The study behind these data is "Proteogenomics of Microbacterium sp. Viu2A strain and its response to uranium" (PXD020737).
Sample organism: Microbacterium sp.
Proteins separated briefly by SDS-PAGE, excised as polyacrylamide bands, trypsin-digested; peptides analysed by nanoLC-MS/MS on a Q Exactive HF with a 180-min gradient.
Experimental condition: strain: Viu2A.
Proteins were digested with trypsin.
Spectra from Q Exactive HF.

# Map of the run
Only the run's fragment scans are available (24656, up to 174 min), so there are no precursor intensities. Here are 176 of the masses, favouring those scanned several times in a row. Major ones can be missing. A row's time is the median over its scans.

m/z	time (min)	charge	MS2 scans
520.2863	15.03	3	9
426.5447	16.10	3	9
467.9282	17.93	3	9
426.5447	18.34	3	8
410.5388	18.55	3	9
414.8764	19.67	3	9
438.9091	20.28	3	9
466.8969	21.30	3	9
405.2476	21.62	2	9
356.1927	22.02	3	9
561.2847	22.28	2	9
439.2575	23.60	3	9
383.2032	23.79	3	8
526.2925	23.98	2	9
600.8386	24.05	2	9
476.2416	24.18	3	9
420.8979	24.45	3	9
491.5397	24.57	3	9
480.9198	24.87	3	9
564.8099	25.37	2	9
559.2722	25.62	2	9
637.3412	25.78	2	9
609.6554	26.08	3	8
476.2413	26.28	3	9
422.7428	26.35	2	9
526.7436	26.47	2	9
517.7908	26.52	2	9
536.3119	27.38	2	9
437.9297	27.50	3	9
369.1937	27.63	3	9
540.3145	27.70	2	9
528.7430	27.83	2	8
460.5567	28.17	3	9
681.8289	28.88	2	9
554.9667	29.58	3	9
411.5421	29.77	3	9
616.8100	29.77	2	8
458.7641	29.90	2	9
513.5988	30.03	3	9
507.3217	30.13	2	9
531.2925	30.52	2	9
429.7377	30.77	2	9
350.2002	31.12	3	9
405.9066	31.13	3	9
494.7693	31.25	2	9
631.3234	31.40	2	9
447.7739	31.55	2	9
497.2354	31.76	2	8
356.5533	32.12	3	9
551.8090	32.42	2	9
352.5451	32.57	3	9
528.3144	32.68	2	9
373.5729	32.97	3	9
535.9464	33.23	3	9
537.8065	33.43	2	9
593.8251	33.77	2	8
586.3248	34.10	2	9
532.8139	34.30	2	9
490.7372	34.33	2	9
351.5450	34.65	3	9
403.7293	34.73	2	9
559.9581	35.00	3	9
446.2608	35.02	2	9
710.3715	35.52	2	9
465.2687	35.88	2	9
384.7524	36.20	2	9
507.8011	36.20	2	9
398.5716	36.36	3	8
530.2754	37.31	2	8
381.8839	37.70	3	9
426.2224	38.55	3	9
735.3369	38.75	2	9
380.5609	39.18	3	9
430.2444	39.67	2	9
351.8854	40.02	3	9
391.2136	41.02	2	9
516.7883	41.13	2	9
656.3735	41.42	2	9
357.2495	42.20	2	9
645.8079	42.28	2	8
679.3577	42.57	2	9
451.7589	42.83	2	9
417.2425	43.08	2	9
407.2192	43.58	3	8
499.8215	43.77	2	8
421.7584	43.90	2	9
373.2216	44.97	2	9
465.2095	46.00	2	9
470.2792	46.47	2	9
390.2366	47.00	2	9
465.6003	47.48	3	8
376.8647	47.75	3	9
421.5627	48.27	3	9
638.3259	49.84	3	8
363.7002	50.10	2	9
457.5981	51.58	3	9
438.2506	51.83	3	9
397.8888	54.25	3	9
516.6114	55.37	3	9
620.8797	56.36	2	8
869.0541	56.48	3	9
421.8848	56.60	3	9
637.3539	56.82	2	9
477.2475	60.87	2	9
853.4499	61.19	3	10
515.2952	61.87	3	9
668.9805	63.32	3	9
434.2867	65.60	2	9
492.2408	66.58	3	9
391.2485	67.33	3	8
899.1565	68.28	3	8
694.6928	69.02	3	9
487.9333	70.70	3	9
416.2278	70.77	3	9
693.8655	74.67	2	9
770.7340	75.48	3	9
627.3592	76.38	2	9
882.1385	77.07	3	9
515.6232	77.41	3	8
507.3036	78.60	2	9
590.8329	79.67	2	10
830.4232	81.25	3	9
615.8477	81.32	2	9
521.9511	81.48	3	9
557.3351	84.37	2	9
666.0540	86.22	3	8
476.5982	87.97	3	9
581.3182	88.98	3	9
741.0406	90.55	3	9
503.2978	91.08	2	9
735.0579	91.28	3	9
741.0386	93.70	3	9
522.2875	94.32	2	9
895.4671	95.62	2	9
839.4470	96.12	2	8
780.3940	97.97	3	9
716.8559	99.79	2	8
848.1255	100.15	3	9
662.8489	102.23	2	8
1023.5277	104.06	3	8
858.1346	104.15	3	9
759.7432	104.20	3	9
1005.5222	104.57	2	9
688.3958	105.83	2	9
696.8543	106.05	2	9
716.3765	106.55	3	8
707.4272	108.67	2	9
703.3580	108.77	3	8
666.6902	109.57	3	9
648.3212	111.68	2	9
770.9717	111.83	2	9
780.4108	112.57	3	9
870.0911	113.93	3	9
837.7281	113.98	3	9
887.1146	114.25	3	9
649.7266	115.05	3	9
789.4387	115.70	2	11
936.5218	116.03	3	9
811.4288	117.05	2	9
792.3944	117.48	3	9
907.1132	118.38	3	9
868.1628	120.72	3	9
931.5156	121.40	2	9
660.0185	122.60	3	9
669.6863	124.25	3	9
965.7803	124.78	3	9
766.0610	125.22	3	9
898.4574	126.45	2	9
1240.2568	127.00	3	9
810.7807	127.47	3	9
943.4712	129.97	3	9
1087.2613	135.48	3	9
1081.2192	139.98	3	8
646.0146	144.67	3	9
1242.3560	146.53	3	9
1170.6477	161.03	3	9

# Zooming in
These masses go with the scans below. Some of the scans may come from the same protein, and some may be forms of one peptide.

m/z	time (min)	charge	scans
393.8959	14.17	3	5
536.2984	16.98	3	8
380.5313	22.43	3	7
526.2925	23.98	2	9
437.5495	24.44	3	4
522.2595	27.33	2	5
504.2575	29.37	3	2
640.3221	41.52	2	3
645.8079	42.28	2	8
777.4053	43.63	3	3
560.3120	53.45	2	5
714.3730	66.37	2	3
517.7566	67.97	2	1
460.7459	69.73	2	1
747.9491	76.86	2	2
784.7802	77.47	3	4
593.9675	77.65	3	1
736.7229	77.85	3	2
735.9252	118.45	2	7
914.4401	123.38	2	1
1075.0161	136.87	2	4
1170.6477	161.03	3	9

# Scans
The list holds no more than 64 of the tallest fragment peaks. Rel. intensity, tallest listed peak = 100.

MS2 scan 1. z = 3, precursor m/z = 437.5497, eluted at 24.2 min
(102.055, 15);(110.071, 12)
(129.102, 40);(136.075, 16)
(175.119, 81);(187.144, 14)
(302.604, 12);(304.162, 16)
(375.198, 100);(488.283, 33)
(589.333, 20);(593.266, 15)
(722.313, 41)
Top hit: GREYSETIAER
Chance of being right: 99%
Could also be: none
Protein: ATP-dependent zinc metalloprotease FtsH (ftsH, A0AAD3ZYA3, Microbacterium maritypicum)
Labelled peaks:
175.12	y1 +R
304.16	y2 +E
375.20	y3 +A
488.28	y4 +I
589.33	y5 +T
593.27	b5
722.31	b6 +E
102.06	immonium E
136.08	immonium Y

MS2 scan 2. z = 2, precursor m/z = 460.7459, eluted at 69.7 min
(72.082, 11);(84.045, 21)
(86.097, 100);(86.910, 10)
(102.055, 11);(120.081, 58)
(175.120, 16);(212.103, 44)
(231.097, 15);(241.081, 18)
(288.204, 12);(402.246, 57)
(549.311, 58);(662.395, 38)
Top hit: EELFNLR
Chance of being right: 99%
Could also be: none
Protein: Large ribosomal subunit protein uL29 (rpmC, A0A4Y4B184, Microbacterium maritypicum)
Labelled peaks:
175.12	y1 +R
288.20	y2 +L
402.25	y3 +N
549.31	y4 +F
662.40	y5 +L
241.08	b2-H2O
102.06	a1
231.10	a2
84.05	immonium E-H2O
86.10	immonium L/I
120.08	immonium F

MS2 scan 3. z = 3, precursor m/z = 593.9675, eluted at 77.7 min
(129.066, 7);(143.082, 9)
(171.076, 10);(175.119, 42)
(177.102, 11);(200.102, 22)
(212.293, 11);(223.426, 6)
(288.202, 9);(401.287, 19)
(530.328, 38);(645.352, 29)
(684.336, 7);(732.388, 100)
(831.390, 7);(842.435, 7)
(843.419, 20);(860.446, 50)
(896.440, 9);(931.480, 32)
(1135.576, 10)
Top hit: AGSTSVAAGFAQSDELIR
Chance of being right: 99%
Could also be: none
Protein: DNA starvation/stationary phase protection protein (NMQ05_09340, A0ACD4B1F5, Microbacterium maritypicum)
Labelled peaks:
175.12	y1 +R
288.20	y2 +I
401.29	y3 +L
530.33	y4 +E
645.35	y5 +D
732.39	y6 +S
860.45	y7 +Q
931.48	y8 +A
1135.58	y10 +GF
129.07	b2 +AG
842.44	y7-H2O
843.42	y7-NH3
684.34	b9-H2O
831.39	b10-H2O
143.08	int(AA)
200.10	int(AQ)

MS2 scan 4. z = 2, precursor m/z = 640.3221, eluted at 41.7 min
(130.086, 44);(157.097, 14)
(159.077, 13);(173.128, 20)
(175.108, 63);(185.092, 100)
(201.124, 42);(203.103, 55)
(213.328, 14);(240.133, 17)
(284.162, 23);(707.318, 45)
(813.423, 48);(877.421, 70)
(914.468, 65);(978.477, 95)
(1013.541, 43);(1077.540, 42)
Top hit: TTVTGIEM(+15.99)FHK
Chance of being right: 90%
Could also be: none
Protein: Elongation factor Tu (tuf, A0ACD4B3X4, Microbacterium maritypicum)
Labelled peaks:
707.32	y5
877.42	y7 +GI
978.48	y8 +T
1077.54	y9 +V
203.10	b2 +TT
130.09	y1-NH3
813.42	y7-CH4SO
914.47	y8-CH4SO
1013.54	y9-CH4SO
185.09	b2-H2O
284.16	b3-H2O
175.11	a2
159.08	int(TG)
173.13	int(TV-CO)
201.12	int(TV)

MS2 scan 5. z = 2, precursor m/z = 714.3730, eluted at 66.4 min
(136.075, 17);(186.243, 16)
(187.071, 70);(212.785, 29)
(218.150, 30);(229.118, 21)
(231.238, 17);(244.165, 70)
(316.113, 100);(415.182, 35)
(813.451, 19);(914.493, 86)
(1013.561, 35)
Top hit: ADEVVTAINEAAPK
Chance of being right: 90%
Could also be: none
Protein: ATP-dependent zinc metalloprotease FtsH (ftsH, A0AAD3ZYA3, Microbacterium maritypicum)
Labelled peaks:
244.17	y2 +PK
813.45	y8
914.49	y9 +T
1013.56	y10 +V
187.07	b2 +AD
316.11	b3 +E
415.18	b4 +V
229.12	int(EV)

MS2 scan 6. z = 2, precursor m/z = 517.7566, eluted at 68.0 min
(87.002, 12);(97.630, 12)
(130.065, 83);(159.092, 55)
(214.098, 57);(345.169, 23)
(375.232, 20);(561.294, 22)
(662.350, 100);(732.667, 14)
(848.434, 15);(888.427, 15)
Top hit: WWTGEISR
Chance of being right: 99%
Could also be: none
Protein: Aspartyl/glutamyl-tRNA(Asn/Gln) amidotransferase subunit B (gatB, A0A4Y4B2E5, Microbacterium maritypicum)
Labelled peaks:
375.23	y3 +ISR
561.29	y5 +GE
662.35	y6 +T
848.43	y7 +W
345.17	a2
159.09	immonium W

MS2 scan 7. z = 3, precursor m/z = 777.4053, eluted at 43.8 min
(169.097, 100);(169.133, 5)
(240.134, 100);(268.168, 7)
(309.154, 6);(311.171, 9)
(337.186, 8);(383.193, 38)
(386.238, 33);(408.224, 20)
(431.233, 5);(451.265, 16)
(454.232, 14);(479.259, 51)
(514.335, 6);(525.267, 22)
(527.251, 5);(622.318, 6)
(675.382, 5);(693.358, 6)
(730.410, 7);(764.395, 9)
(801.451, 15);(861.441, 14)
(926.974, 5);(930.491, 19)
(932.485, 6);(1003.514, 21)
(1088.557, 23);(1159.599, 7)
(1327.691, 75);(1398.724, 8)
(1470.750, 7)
Top hit: PAAPAAPVADAAPAASAEASEKPAAK
Chance of being right: 99%
Could also be: none
Protein: FAD-dependent oxidoreductase (PWF71_11420, A0AAJ5VEQ5, Microbacterium maritypicum)
Labelled peaks:
386.24	y4
514.34	y5 +K
730.41	y7 +SE
801.45	y8 +A
930.49	y9 +E
1088.56	y11 +SA
1159.60	y12 +A
1327.69	y14 +PA
1398.72	y15 +A
169.10	b2 +PA
240.13	b3 +A
337.19	b4 +P
408.22	b5 +A
479.26	b6 +A
675.38	b8 +PV
861.44	b10 +AD
932.49	b11 +A
1003.51	b12 +A
451.27	a6
311.17	int(AAPA)
383.19	int(PVAD)
454.23	int(PVADA)
525.27	int(PVADAA)

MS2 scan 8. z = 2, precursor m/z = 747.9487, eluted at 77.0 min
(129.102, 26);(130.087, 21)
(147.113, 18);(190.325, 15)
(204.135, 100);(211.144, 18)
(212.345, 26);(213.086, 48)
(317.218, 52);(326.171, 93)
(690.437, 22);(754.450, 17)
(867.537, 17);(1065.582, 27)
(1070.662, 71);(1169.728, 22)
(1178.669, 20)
Top hit: DPLVGLKENVIIGK
Chance of being right: 99%
Could also be: none
Protein: DNA-directed RNA polymerase subunit beta' (rpoC, A0A4Y4B5L0, Microbacterium maritypicum)
Labelled peaks:
147.11	y1 +K
204.14	y2 +G
317.22	y3 +I
1070.66	y10
1169.73	y11 +V
690.44	y13²⁺ +PL
213.09	b2 +DP
326.17	b3 +L
1065.58	b10
1178.67	b11 +I
129.10	y1-H2O
130.09	y1-NH3
754.45	y7-H2O
211.14	int(PL)

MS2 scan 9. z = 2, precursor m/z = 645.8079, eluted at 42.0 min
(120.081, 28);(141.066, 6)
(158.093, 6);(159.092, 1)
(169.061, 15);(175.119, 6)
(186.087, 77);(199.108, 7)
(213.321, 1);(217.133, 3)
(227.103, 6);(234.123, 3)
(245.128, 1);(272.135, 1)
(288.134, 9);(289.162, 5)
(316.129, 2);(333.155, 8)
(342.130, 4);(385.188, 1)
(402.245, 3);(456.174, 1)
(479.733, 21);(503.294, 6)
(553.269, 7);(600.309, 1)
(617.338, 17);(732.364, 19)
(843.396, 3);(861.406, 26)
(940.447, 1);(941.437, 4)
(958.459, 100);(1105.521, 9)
Top hit: ANFPEDNTINR
Chance of being right: 99%
Could also be: none
Protein: DNA-directed RNA polymerase subunit beta' (rpoC, A0A4Y4B5L0, Microbacterium maritypicum)
Labelled peaks:
175.12	y1 +R
289.16	y2 +N
402.25	y3 +I
503.29	y4 +T
617.34	y5 +N
732.36	y6 +D
861.41	y7 +E
958.46	y8 +P
479.73	y8²⁺
1105.52	y9 +F
553.27	y9²⁺
186.09	b2 +AN
333.16	b3 +F
272.14	y2-NH3
600.31	y5-NH3
843.40	y7-H2O
940.45	y8-H2O
941.44	y8-NH3
169.06	b2-NH3
316.13	b3-NH3
158.09	a2
199.11	int(PE-CO)
217.13	int(FP-CO)
227.10	int(PE)
245.13	int(FP)
342.13	int(PED)
456.17	int(PEDN)
120.08	immonium F

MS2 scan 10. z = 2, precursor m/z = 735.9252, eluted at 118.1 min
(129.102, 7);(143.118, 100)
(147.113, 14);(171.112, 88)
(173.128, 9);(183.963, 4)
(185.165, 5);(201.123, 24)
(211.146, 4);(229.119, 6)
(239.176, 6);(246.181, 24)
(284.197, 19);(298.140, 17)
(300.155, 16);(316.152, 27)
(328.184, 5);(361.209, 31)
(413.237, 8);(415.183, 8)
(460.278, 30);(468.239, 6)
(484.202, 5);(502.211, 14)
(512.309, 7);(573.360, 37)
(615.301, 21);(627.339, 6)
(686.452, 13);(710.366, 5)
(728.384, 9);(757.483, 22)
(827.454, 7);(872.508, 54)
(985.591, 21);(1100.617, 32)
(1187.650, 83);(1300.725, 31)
Top hit: AVISDIDAILVDVK
Chance of being right: 99%
Could also be: none
Protein: DNA starvation/stationary phase protection protein (NMQ05_09340, A0ACD4B1F5, Microbacterium maritypicum)
Labelled peaks:
147.11	y1 +K
246.18	y2 +V
361.21	y3 +D
460.28	y4 +V
573.36	y5 +L
757.48	y7 +AI
872.51	y8 +D
985.59	y9 +I
1100.62	y10 +D
1187.65	y11 +S
1300.73	y12 +I
171.11	b2 +AV
284.20	b3 +I
129.10	y1-H2O
468.24	b5-H2O
143.12	a2
173.13	int(IS-CO)
201.12	int(IS)
229.12	int(DI)
298.14	int(ISD-H2O)
300.16	int(IDA)
316.15	int(ISD)
328.18	int(LVD)
413.24	int(IDAI)
415.18	int(DIDA)

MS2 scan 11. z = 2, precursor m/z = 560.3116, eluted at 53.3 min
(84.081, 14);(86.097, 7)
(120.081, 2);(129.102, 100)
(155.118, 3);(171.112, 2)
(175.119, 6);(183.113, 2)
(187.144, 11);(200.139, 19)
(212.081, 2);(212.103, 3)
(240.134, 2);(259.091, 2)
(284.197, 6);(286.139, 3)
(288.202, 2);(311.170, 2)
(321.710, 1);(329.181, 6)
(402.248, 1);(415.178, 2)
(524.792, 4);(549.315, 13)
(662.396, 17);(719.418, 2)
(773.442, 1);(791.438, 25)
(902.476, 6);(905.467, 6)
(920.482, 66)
Compared with scan 2, this peptide measures about 199.13 Da heavier. Recurring here: that scan's y1, y2, y3, y4 and y5.
Top hit: AKEELFNLR
Chance of being right: 99%
Could also be: none
Protein: Large ribosomal subunit protein uL29 (rpmC, A0A4Y4B184, Microbacterium maritypicum)
Labelled peaks:
175.12	y1 +R
288.20	y2 +L
402.25	y3 +N
549.32	y4 +F
662.40	y5 +L
791.44	y6 +E
920.48	y7 +E
524.79	y8²⁺ +K
200.14	b2 +AK
329.18	b3 +E
902.48	y7-H2O
183.11	b2-NH3
311.17	b3-H2O
259.09	int(EE)
84.08	immonium K-NH3
86.10	immonium L/I
120.08	immonium F

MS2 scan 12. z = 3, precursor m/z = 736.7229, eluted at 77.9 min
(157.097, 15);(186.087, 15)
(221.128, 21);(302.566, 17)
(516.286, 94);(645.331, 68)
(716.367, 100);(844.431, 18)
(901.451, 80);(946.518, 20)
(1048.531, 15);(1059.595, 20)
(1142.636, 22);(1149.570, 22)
Top hit: VGAGLSHPNILTFGQAEGANVR
Chance of being right: 90%
Could also be: none
Protein: UDP-N-acetylmuramate--L-alanine ligase (murC, A0AAD3X627, Microbacterium maritypicum)
Labelled peaks:
516.29	y5
645.33	y6 +E
716.37	y7 +A
844.43	y8 +Q
901.45	y9 +G
1048.53	y10 +F
1149.57	y11 +T
157.10	b2 +VG
946.52	b10
1059.60	b11 +L
1142.64	b12-H2O
186.09	int(GQ)

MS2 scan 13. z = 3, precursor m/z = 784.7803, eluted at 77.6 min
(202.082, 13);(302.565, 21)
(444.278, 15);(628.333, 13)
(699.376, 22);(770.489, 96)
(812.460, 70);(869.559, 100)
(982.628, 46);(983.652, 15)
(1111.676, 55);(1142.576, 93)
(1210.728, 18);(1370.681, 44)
Top hit: AERGTLAINSEVEIVGLRPTVK
Chance of being right: 90%
Could also be: none
Protein: Elongation factor Tu (tuf, A0ACD4B3X4, Microbacterium maritypicum)
Labelled peaks:
444.28	y4
770.49	y7 +GLR
869.56	y8 +V
982.63	y9 +I
1111.68	y10 +E
1210.73	y11 +V
628.33	b6
699.38	b7 +A
812.46	b8 +I
1142.58	b11 +NSE
1370.68	b13 +VE
202.08	int(NS)

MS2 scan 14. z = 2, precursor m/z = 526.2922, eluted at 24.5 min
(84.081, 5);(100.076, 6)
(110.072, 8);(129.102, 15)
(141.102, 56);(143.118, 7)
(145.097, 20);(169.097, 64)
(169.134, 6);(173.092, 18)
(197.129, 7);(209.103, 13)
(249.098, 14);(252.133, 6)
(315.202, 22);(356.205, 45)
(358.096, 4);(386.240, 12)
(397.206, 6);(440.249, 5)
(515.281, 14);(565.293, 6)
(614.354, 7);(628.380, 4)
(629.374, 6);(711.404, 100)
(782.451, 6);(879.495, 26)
Top hit: ATPAPVEAPAK
Chance of being right: 99%
Could also be: none
Protein: Large ribosomal subunit protein uL29 (rpmC, A0A4Y4B184, Microbacterium maritypicum)
Labelled peaks:
315.20	y3 +PAK
386.24	y4 +A
515.28	y5 +E
614.35	y6 +V
711.40	y7 +P
356.21	y7²⁺
782.45	y8 +A
879.50	y9 +P
440.25	y9²⁺
173.09	b2 +AT
129.10	y1-H2O
252.13	b3-H2O
145.10	a2
141.10	int(PA-CO)
169.10	int(PA)
169.13	int(PV-CO)
197.13	int(PV)
397.21	int(APVE)
84.08	immonium K-NH3

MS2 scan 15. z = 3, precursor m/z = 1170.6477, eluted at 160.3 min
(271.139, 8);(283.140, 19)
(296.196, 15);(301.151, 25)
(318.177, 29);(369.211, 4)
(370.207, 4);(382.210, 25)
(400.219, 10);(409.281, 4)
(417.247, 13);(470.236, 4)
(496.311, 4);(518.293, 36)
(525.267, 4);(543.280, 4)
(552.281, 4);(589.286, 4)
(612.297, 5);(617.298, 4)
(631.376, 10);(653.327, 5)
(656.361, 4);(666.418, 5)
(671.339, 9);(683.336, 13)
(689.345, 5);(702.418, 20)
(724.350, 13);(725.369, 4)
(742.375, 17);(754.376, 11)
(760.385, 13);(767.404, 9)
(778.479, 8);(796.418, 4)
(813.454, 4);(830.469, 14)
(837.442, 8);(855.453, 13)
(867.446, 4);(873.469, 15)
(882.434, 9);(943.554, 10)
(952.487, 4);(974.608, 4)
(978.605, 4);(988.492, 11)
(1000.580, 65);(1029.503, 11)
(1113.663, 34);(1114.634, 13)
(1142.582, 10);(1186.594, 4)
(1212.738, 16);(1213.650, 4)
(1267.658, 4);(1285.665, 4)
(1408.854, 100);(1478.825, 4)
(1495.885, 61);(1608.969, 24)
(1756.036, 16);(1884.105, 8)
Top hit: AQTVSTTAIDPTVAAGAAQFLSPVVLGLQALTVNGK
Chance of being right: 99%
Could also be: none
Protein: DNA starvation/stationary phase protection protein (NMQ05_09340, A0ACD4B1F5, Microbacterium maritypicum)
Labelled peaks:
318.18	y3 +NGK
417.25	y4 +V
518.29	y5 +T
631.38	y6 +L
702.42	y7 +A
830.47	y8 +Q
943.55	y9 +L
1000.58	y10 +G
1113.66	y11 +L
1212.74	y12 +V
1408.85	y14 +PV
1495.89	y15 +S
1608.97	y16 +L
1756.04	y17 +F
1884.11	y18 +Q
301.15	b3 +AQT
400.22	b4 +V
689.35	b7 +STT
760.39	b8 +A
873.47	b9 +I
988.49	b10 +D
1186.59	b12 +PT
1285.67	b13 +V
813.45	y8-NH3
283.14	b3-H2O
382.21	b4-H2O
671.34	b7-H2O
742.38	b8-H2O
855.45	b9-H2O
1267.66	b13-H2O
271.14	int(AAQ)
296.20	int(PVV)
369.21	int(PTVA)
370.21	int(GLQA)
409.28	int(PVVL)

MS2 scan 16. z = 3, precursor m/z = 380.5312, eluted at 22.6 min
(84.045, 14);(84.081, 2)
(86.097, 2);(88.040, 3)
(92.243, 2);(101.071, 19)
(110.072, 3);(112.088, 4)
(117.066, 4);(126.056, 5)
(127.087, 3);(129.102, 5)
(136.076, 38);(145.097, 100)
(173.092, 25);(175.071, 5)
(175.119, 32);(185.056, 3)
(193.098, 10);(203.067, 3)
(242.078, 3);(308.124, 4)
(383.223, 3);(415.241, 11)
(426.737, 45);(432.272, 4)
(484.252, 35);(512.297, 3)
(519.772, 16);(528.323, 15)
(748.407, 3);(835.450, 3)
Top hit: TADSGYLTRR
Chance of being right: 99%
Could also be: none
Protein: DNA-directed RNA polymerase subunit beta' (rpoC, A0A4Y4B5L0, Microbacterium maritypicum)
Labelled peaks:
175.12	y1 +R
432.27	y3 +TR
383.22	y6²⁺ +GYL
426.74	y7²⁺ +S
484.25	y8²⁺ +D
519.77	y9²⁺ +A
173.09	b2 +TA
415.24	y3-NH3
528.32	y4-NH3
748.41	y6-NH3
835.45	y7-NH3
145.10	a2
175.07	int(DS-CO)
185.06	int(DS-H2O)
203.07	int(DS)
308.12	int(SGY)
86.10	immonium L/I
88.04	immonium D
112.09	immonium R-NH3
136.08	immonium Y

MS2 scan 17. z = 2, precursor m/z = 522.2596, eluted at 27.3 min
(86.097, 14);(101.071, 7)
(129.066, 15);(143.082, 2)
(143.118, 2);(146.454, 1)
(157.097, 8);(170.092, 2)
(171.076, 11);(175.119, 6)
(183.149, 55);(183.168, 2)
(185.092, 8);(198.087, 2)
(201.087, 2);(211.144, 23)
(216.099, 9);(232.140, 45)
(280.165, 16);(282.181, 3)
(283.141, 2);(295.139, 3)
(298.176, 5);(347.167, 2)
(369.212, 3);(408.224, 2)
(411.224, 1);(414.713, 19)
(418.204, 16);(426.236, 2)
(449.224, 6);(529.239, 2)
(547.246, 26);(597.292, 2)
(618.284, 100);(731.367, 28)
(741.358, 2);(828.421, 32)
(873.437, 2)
Top hit: GASPIAEADGR
Chance of being right: 99%
Could also be: none
Protein: DNA-directed RNA polymerase subunit beta' (rpoC, A0A4Y4B5L0, Microbacterium maritypicum)
Labelled peaks:
175.12	y1 +R
232.14	y2 +G
347.17	y3 +D
418.20	y4 +A
547.25	y5 +E
618.28	y6 +A
731.37	y7 +I
828.42	y8 +P
414.71	y8²⁺
129.07	b2 +GA
216.10	b3 +S
426.24	b5 +PI
529.24	y5-H2O
449.22	y9-H2O²⁺
198.09	b3-H2O
295.14	b4-H2O
408.22	b5-H2O
101.07	a2
157.10	int(SP-CO)
183.15	int(PI-CO)
185.09	int(SP)
201.09	int(AE)
211.14	int(PI)
280.17	int(SPI-H2O)
282.18	int(PIA)
298.18	int(SPI)
369.21	int(ASPI)
411.22	int(PIAE)
597.29	int(PIAEAD)
86.10	immonium L/I

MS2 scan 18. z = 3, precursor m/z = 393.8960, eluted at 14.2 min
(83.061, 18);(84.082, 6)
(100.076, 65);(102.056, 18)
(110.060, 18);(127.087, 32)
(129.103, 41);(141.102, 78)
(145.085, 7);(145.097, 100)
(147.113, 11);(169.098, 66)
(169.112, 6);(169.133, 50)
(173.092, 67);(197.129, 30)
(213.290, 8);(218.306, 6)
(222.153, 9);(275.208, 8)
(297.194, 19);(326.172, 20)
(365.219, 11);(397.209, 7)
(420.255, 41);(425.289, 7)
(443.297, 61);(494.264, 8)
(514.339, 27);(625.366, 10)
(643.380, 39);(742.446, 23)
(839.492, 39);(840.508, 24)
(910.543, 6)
Relative to scan 14, this peptide measures about 128.10 Da heavier. The peaks in common include scan 14's b2. Shifted by that mass: that scan's y3 to 443.30 (y4 here), y4 to 514.34 (y5 here), y5 to 643.38 (y6 here), y6 to 742.45 (y7 here), y7 to 839.49 (y8 here).
Top hit: ATPAPVEAPAKK
Chance of being right: 99%
Could also be: none
Protein: Large ribosomal subunit protein uL29 (rpmC, A0A4Y4B184, Microbacterium maritypicum)
Labelled peaks:
147.11	y1 +K
275.21	y2 +K
443.30	y4 +PA
222.15	y4²⁺
514.34	y5 +A
643.38	y6 +E
742.45	y7 +V
839.49	y8 +P
420.26	y8²⁺
910.54	y9 +A
173.09	b2 +AT
129.10	y1-H2O
425.29	y4-H2O
625.37	y6-H2O
145.10	a2
141.10	int(PA-CO)
169.10	int(PA)
169.13	int(PV-CO)
197.13	int(PV)
297.19	int(PAK)
326.17	int(PVE)
365.22	int(PAPV)
397.21	int(APVE)
494.26	int(PAPVE)
84.08	immonium K-NH3
102.06	immonium E

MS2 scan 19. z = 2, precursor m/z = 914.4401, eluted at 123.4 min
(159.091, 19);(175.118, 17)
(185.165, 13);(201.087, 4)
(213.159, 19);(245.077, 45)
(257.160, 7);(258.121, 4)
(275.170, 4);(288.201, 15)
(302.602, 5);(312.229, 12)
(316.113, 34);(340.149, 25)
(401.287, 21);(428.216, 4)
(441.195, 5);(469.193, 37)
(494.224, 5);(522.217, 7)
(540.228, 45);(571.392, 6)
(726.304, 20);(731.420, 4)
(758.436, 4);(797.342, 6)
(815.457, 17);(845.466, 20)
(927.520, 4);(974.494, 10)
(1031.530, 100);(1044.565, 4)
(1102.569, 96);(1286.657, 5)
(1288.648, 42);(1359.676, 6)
Top hit: (-17.03)-QLDEAWAGENC(+57.02)GLLLR
Chance of being right: 99%
Could also be: none
Protein: Elongation factor Tu (tuf, A0ACD4B3X4, Microbacterium maritypicum)
Labelled peaks:
175.12	y1 +R
288.20	y2 +L
401.29	y3 +L
571.39	y5 +GL
731.42	y6 +C(+57.02)
845.47	y7 +N
974.49	y8 +E
1031.53	y9 +G
1102.57	y10 +A
1288.65	y11 +W
1359.68	y12 +A
340.15	b3 +(-17.03)-QLD
469.19	b4 +E
540.23	b5 +A
726.30	b6 +W
797.34	b7 +A
522.22	b5-H2O
441.20	a4
201.09	int(EA)
245.08	int(DE)
258.12	int(AW)
316.11	int(DEA)
159.09	immonium W
Likely co-fragmented peptide: VIVFATGPAAEAAIAAGADEVGGAELIQK/3 at m/z 913.83, with b2 213.16, y2 275.17, b3 312.23, y7 758.44, y8 815.46, b10 927.52, y13 1286.66

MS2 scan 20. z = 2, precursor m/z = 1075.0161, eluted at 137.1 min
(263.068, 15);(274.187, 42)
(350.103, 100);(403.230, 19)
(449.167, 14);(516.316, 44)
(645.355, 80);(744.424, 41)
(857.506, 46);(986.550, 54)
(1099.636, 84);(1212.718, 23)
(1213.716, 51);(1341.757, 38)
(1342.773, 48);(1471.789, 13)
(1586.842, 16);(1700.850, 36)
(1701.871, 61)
Top hit: SDM(+15.99)VDDEEILELVELEVR
Chance of being right: 99%
Could also be: none
Protein: Elongation factor Tu (tuf, A0ACD4B3X4, Microbacterium maritypicum)
Labelled peaks:
274.19	y2 +VR
403.23	y3 +E
516.32	y4 +L
645.36	y5 +E
744.42	y6 +V
857.51	y7 +L
986.55	y8 +E
1099.64	y9 +L
1212.72	y10 +I
1341.76	y11 +E
1700.85	y14 +DDE
350.10	b3 +SDM(+15.99)
449.17	b4 +V
263.07	int(DM(+15.99))

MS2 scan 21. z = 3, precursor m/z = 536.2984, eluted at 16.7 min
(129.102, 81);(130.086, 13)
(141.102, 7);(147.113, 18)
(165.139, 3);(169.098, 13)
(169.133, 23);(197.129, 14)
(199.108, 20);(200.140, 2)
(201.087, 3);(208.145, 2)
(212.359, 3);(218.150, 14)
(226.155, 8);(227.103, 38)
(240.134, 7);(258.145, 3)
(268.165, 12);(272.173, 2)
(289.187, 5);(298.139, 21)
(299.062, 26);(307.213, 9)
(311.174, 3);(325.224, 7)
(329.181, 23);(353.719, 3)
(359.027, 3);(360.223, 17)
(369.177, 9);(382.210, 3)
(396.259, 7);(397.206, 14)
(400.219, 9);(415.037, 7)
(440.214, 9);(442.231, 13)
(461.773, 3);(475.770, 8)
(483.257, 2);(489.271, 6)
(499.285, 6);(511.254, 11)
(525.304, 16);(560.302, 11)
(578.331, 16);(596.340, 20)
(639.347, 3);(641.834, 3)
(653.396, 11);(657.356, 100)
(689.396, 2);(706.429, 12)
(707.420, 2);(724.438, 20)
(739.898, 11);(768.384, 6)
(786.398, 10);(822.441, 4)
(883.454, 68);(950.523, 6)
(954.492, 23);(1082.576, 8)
Top hit: KPVAEKAPEPAEAAAK
Chance of being right: 99%
Could also be: none
Protein: FAD-dependent oxidoreductase (PWF71_11420, A0AAJ5VEQ5, Microbacterium maritypicum)
Labelled peaks:
147.11	y1 +K
218.15	y2 +A
289.19	y3 +A
360.22	y4 +A
489.27	y5 +E
560.30	y6 +A
657.36	y7 +P
329.18	y7²⁺
786.40	y8 +E
883.45	y9 +P
442.23	y9²⁺
954.49	y10 +A
1082.58	y11 +K
641.83	y13²⁺ +AE
739.90	y15²⁺ +PV
226.16	b2 +KP
325.22	b3 +V
396.26	b4 +A
525.30	b5 +E
653.40	b6 +K
724.44	b7 +A
950.52	b9 +PE
475.77	b9²⁺
129.10	y1-H2O
130.09	y1-NH3
200.14	y2-H2O
639.35	y7-H2O
768.38	y8-H2O
208.15	b2-H2O
307.21	b3-H2O
706.43	b7-H2O
707.42	b7-NH3
353.72	b7-H2O²⁺
141.10	int(AP-CO)
169.10	int(AP)
169.13	int(PV-CO)
197.13	int(PV)
199.11	int(PE-CO)
201.09	int(AE)
227.10	int(PE)
240.13	int(EK-H2O)
258.15	int(EK)
268.17	int(PVA)
298.14	int(APE)
369.18	int(PAEA)
397.21	int(PVAE)
400.22	int(AEKA)
440.21	int(PAEAA)
511.25	int(PAEAAA)
596.34	int(PVAEKA)

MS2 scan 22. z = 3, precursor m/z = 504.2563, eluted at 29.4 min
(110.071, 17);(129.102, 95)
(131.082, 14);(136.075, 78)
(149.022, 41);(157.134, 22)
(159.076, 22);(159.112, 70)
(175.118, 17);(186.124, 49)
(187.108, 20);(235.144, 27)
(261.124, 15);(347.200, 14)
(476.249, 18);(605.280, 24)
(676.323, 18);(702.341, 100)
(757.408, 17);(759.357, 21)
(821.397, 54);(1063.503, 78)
Top hit: VYGKPYTPEEATR
Chance of being right: 99%
Could also be: none
Protein: Nucleoside triphosphate pyrophosphatase (F6W70_15265, A0AAD3ZYX3, Microbacterium maritypicum)
Labelled peaks:
175.12	y1 +R
347.20	y3 +AT
476.25	y4 +E
605.28	y5 +E
702.34	y6 +P
1063.50	y9 +PYT
235.14	a2
186.12	int(GK)
261.12	int(PY)
136.08	immonium Y

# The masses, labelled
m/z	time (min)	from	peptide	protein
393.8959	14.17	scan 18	ATPAPVEAPAKK	rpmC
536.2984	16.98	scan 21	KPVAEKAPEPAEAAAK	FAD-dependent oxidoreductase (A0AAJ5VEQ5)
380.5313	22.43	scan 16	TADSGYLTRR	rpoC
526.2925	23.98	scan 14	ATPAPVEAPAK	rpmC
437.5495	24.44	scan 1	GREYSETIAER	ftsH
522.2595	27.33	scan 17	GASPIAEADGR	rpoC
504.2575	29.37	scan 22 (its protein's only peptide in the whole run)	VYGKPYTPEEATR	Nucleoside triphosphate pyrophosphatase (A0AAD3ZYX3) (rests on one peptide)
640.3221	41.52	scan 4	TTVTGIEM(+15.99)FHK	tuf
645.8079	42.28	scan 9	ANFPEDNTINR	rpoC
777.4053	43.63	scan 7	PAAPAAPVADAAPAASAEASEKPAAK	FAD-dependent oxidoreductase (A0AAJ5VEQ5)
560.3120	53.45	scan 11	AKEELFNLR	rpmC
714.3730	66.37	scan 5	ADEVVTAINEAAPK	ftsH
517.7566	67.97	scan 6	WWTGEISR	gatB
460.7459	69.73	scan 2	EELFNLR	rpmC
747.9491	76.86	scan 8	DPLVGLKENVIIGK	rpoC
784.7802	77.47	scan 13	AERGTLAINSEVEIVGLRPTVK	tuf
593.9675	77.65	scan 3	AGSTSVAAGFAQSDELIR	DNA starvation/stationary phase protection protein (A0ACD4B1F5)
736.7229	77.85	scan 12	VGAGLSHPNILTFGQAEGANVR	murC
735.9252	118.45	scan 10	AVISDIDAILVDVK	DNA starvation/stationary phase protection protein (A0ACD4B1F5)
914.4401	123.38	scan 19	(-17.03)-QLDEAWAGENC(+57.02)GLLLR	tuf
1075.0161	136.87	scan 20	SDM(+15.99)VDDEEILELVELEVR	tuf
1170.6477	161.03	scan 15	AQTVSTTAIDPTVAAGAAQFLSPVVLGLQALTVNGK	DNA starvation/stationary phase protection protein (A0ACD4B1F5)

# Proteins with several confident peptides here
- Scans 1 and 5: 2 peptides of ATP-dependent zinc metalloprotease FtsH (ftsH, A0AAD3ZYA3, Microbacterium maritypicum). These scans cover residues 86-99 and 544-554 of its 666 residues.
- Scans 2, 11, 14 and 18: 4 peptides of Large ribosomal subunit protein uL29 (rpmC, A0A4Y4B184, Microbacterium maritypicum). These scans cover residues 28-36 and 73-84 of its 105 residues.
- Scans 3, 10 and 15: 3 peptides of DNA starvation/stationary phase protection protein (NMQ05_09340, A0ACD4B1F5, Microbacterium maritypicum). These scans cover residues 4-39 and 93-124 of its 161 residues.
- Scans 4, 13, 19 and 20: 4 peptides of Elongation factor Tu (tuf, A0ACD4B3X4, Microbacterium maritypicum). These scans cover residues 141-158 and 234-282 of its 396 residues.
- Scans 7 and 21: 2 peptides of FAD-dependent oxidoreductase (PWF71_11420, A0AAJ5VEQ5, Microbacterium maritypicum). These scans cover residues 440-465 and 491-506 of its 506 residues.
- Scans 8, 9, 16 and 17: 4 peptides of DNA-directed RNA polymerase subunit beta' (rpoC, A0A4Y4B5L0, Microbacterium maritypicum). These scans cover residues 774-784, 850-859, 1027-1037 and 1216-1229 of its 1291 residues.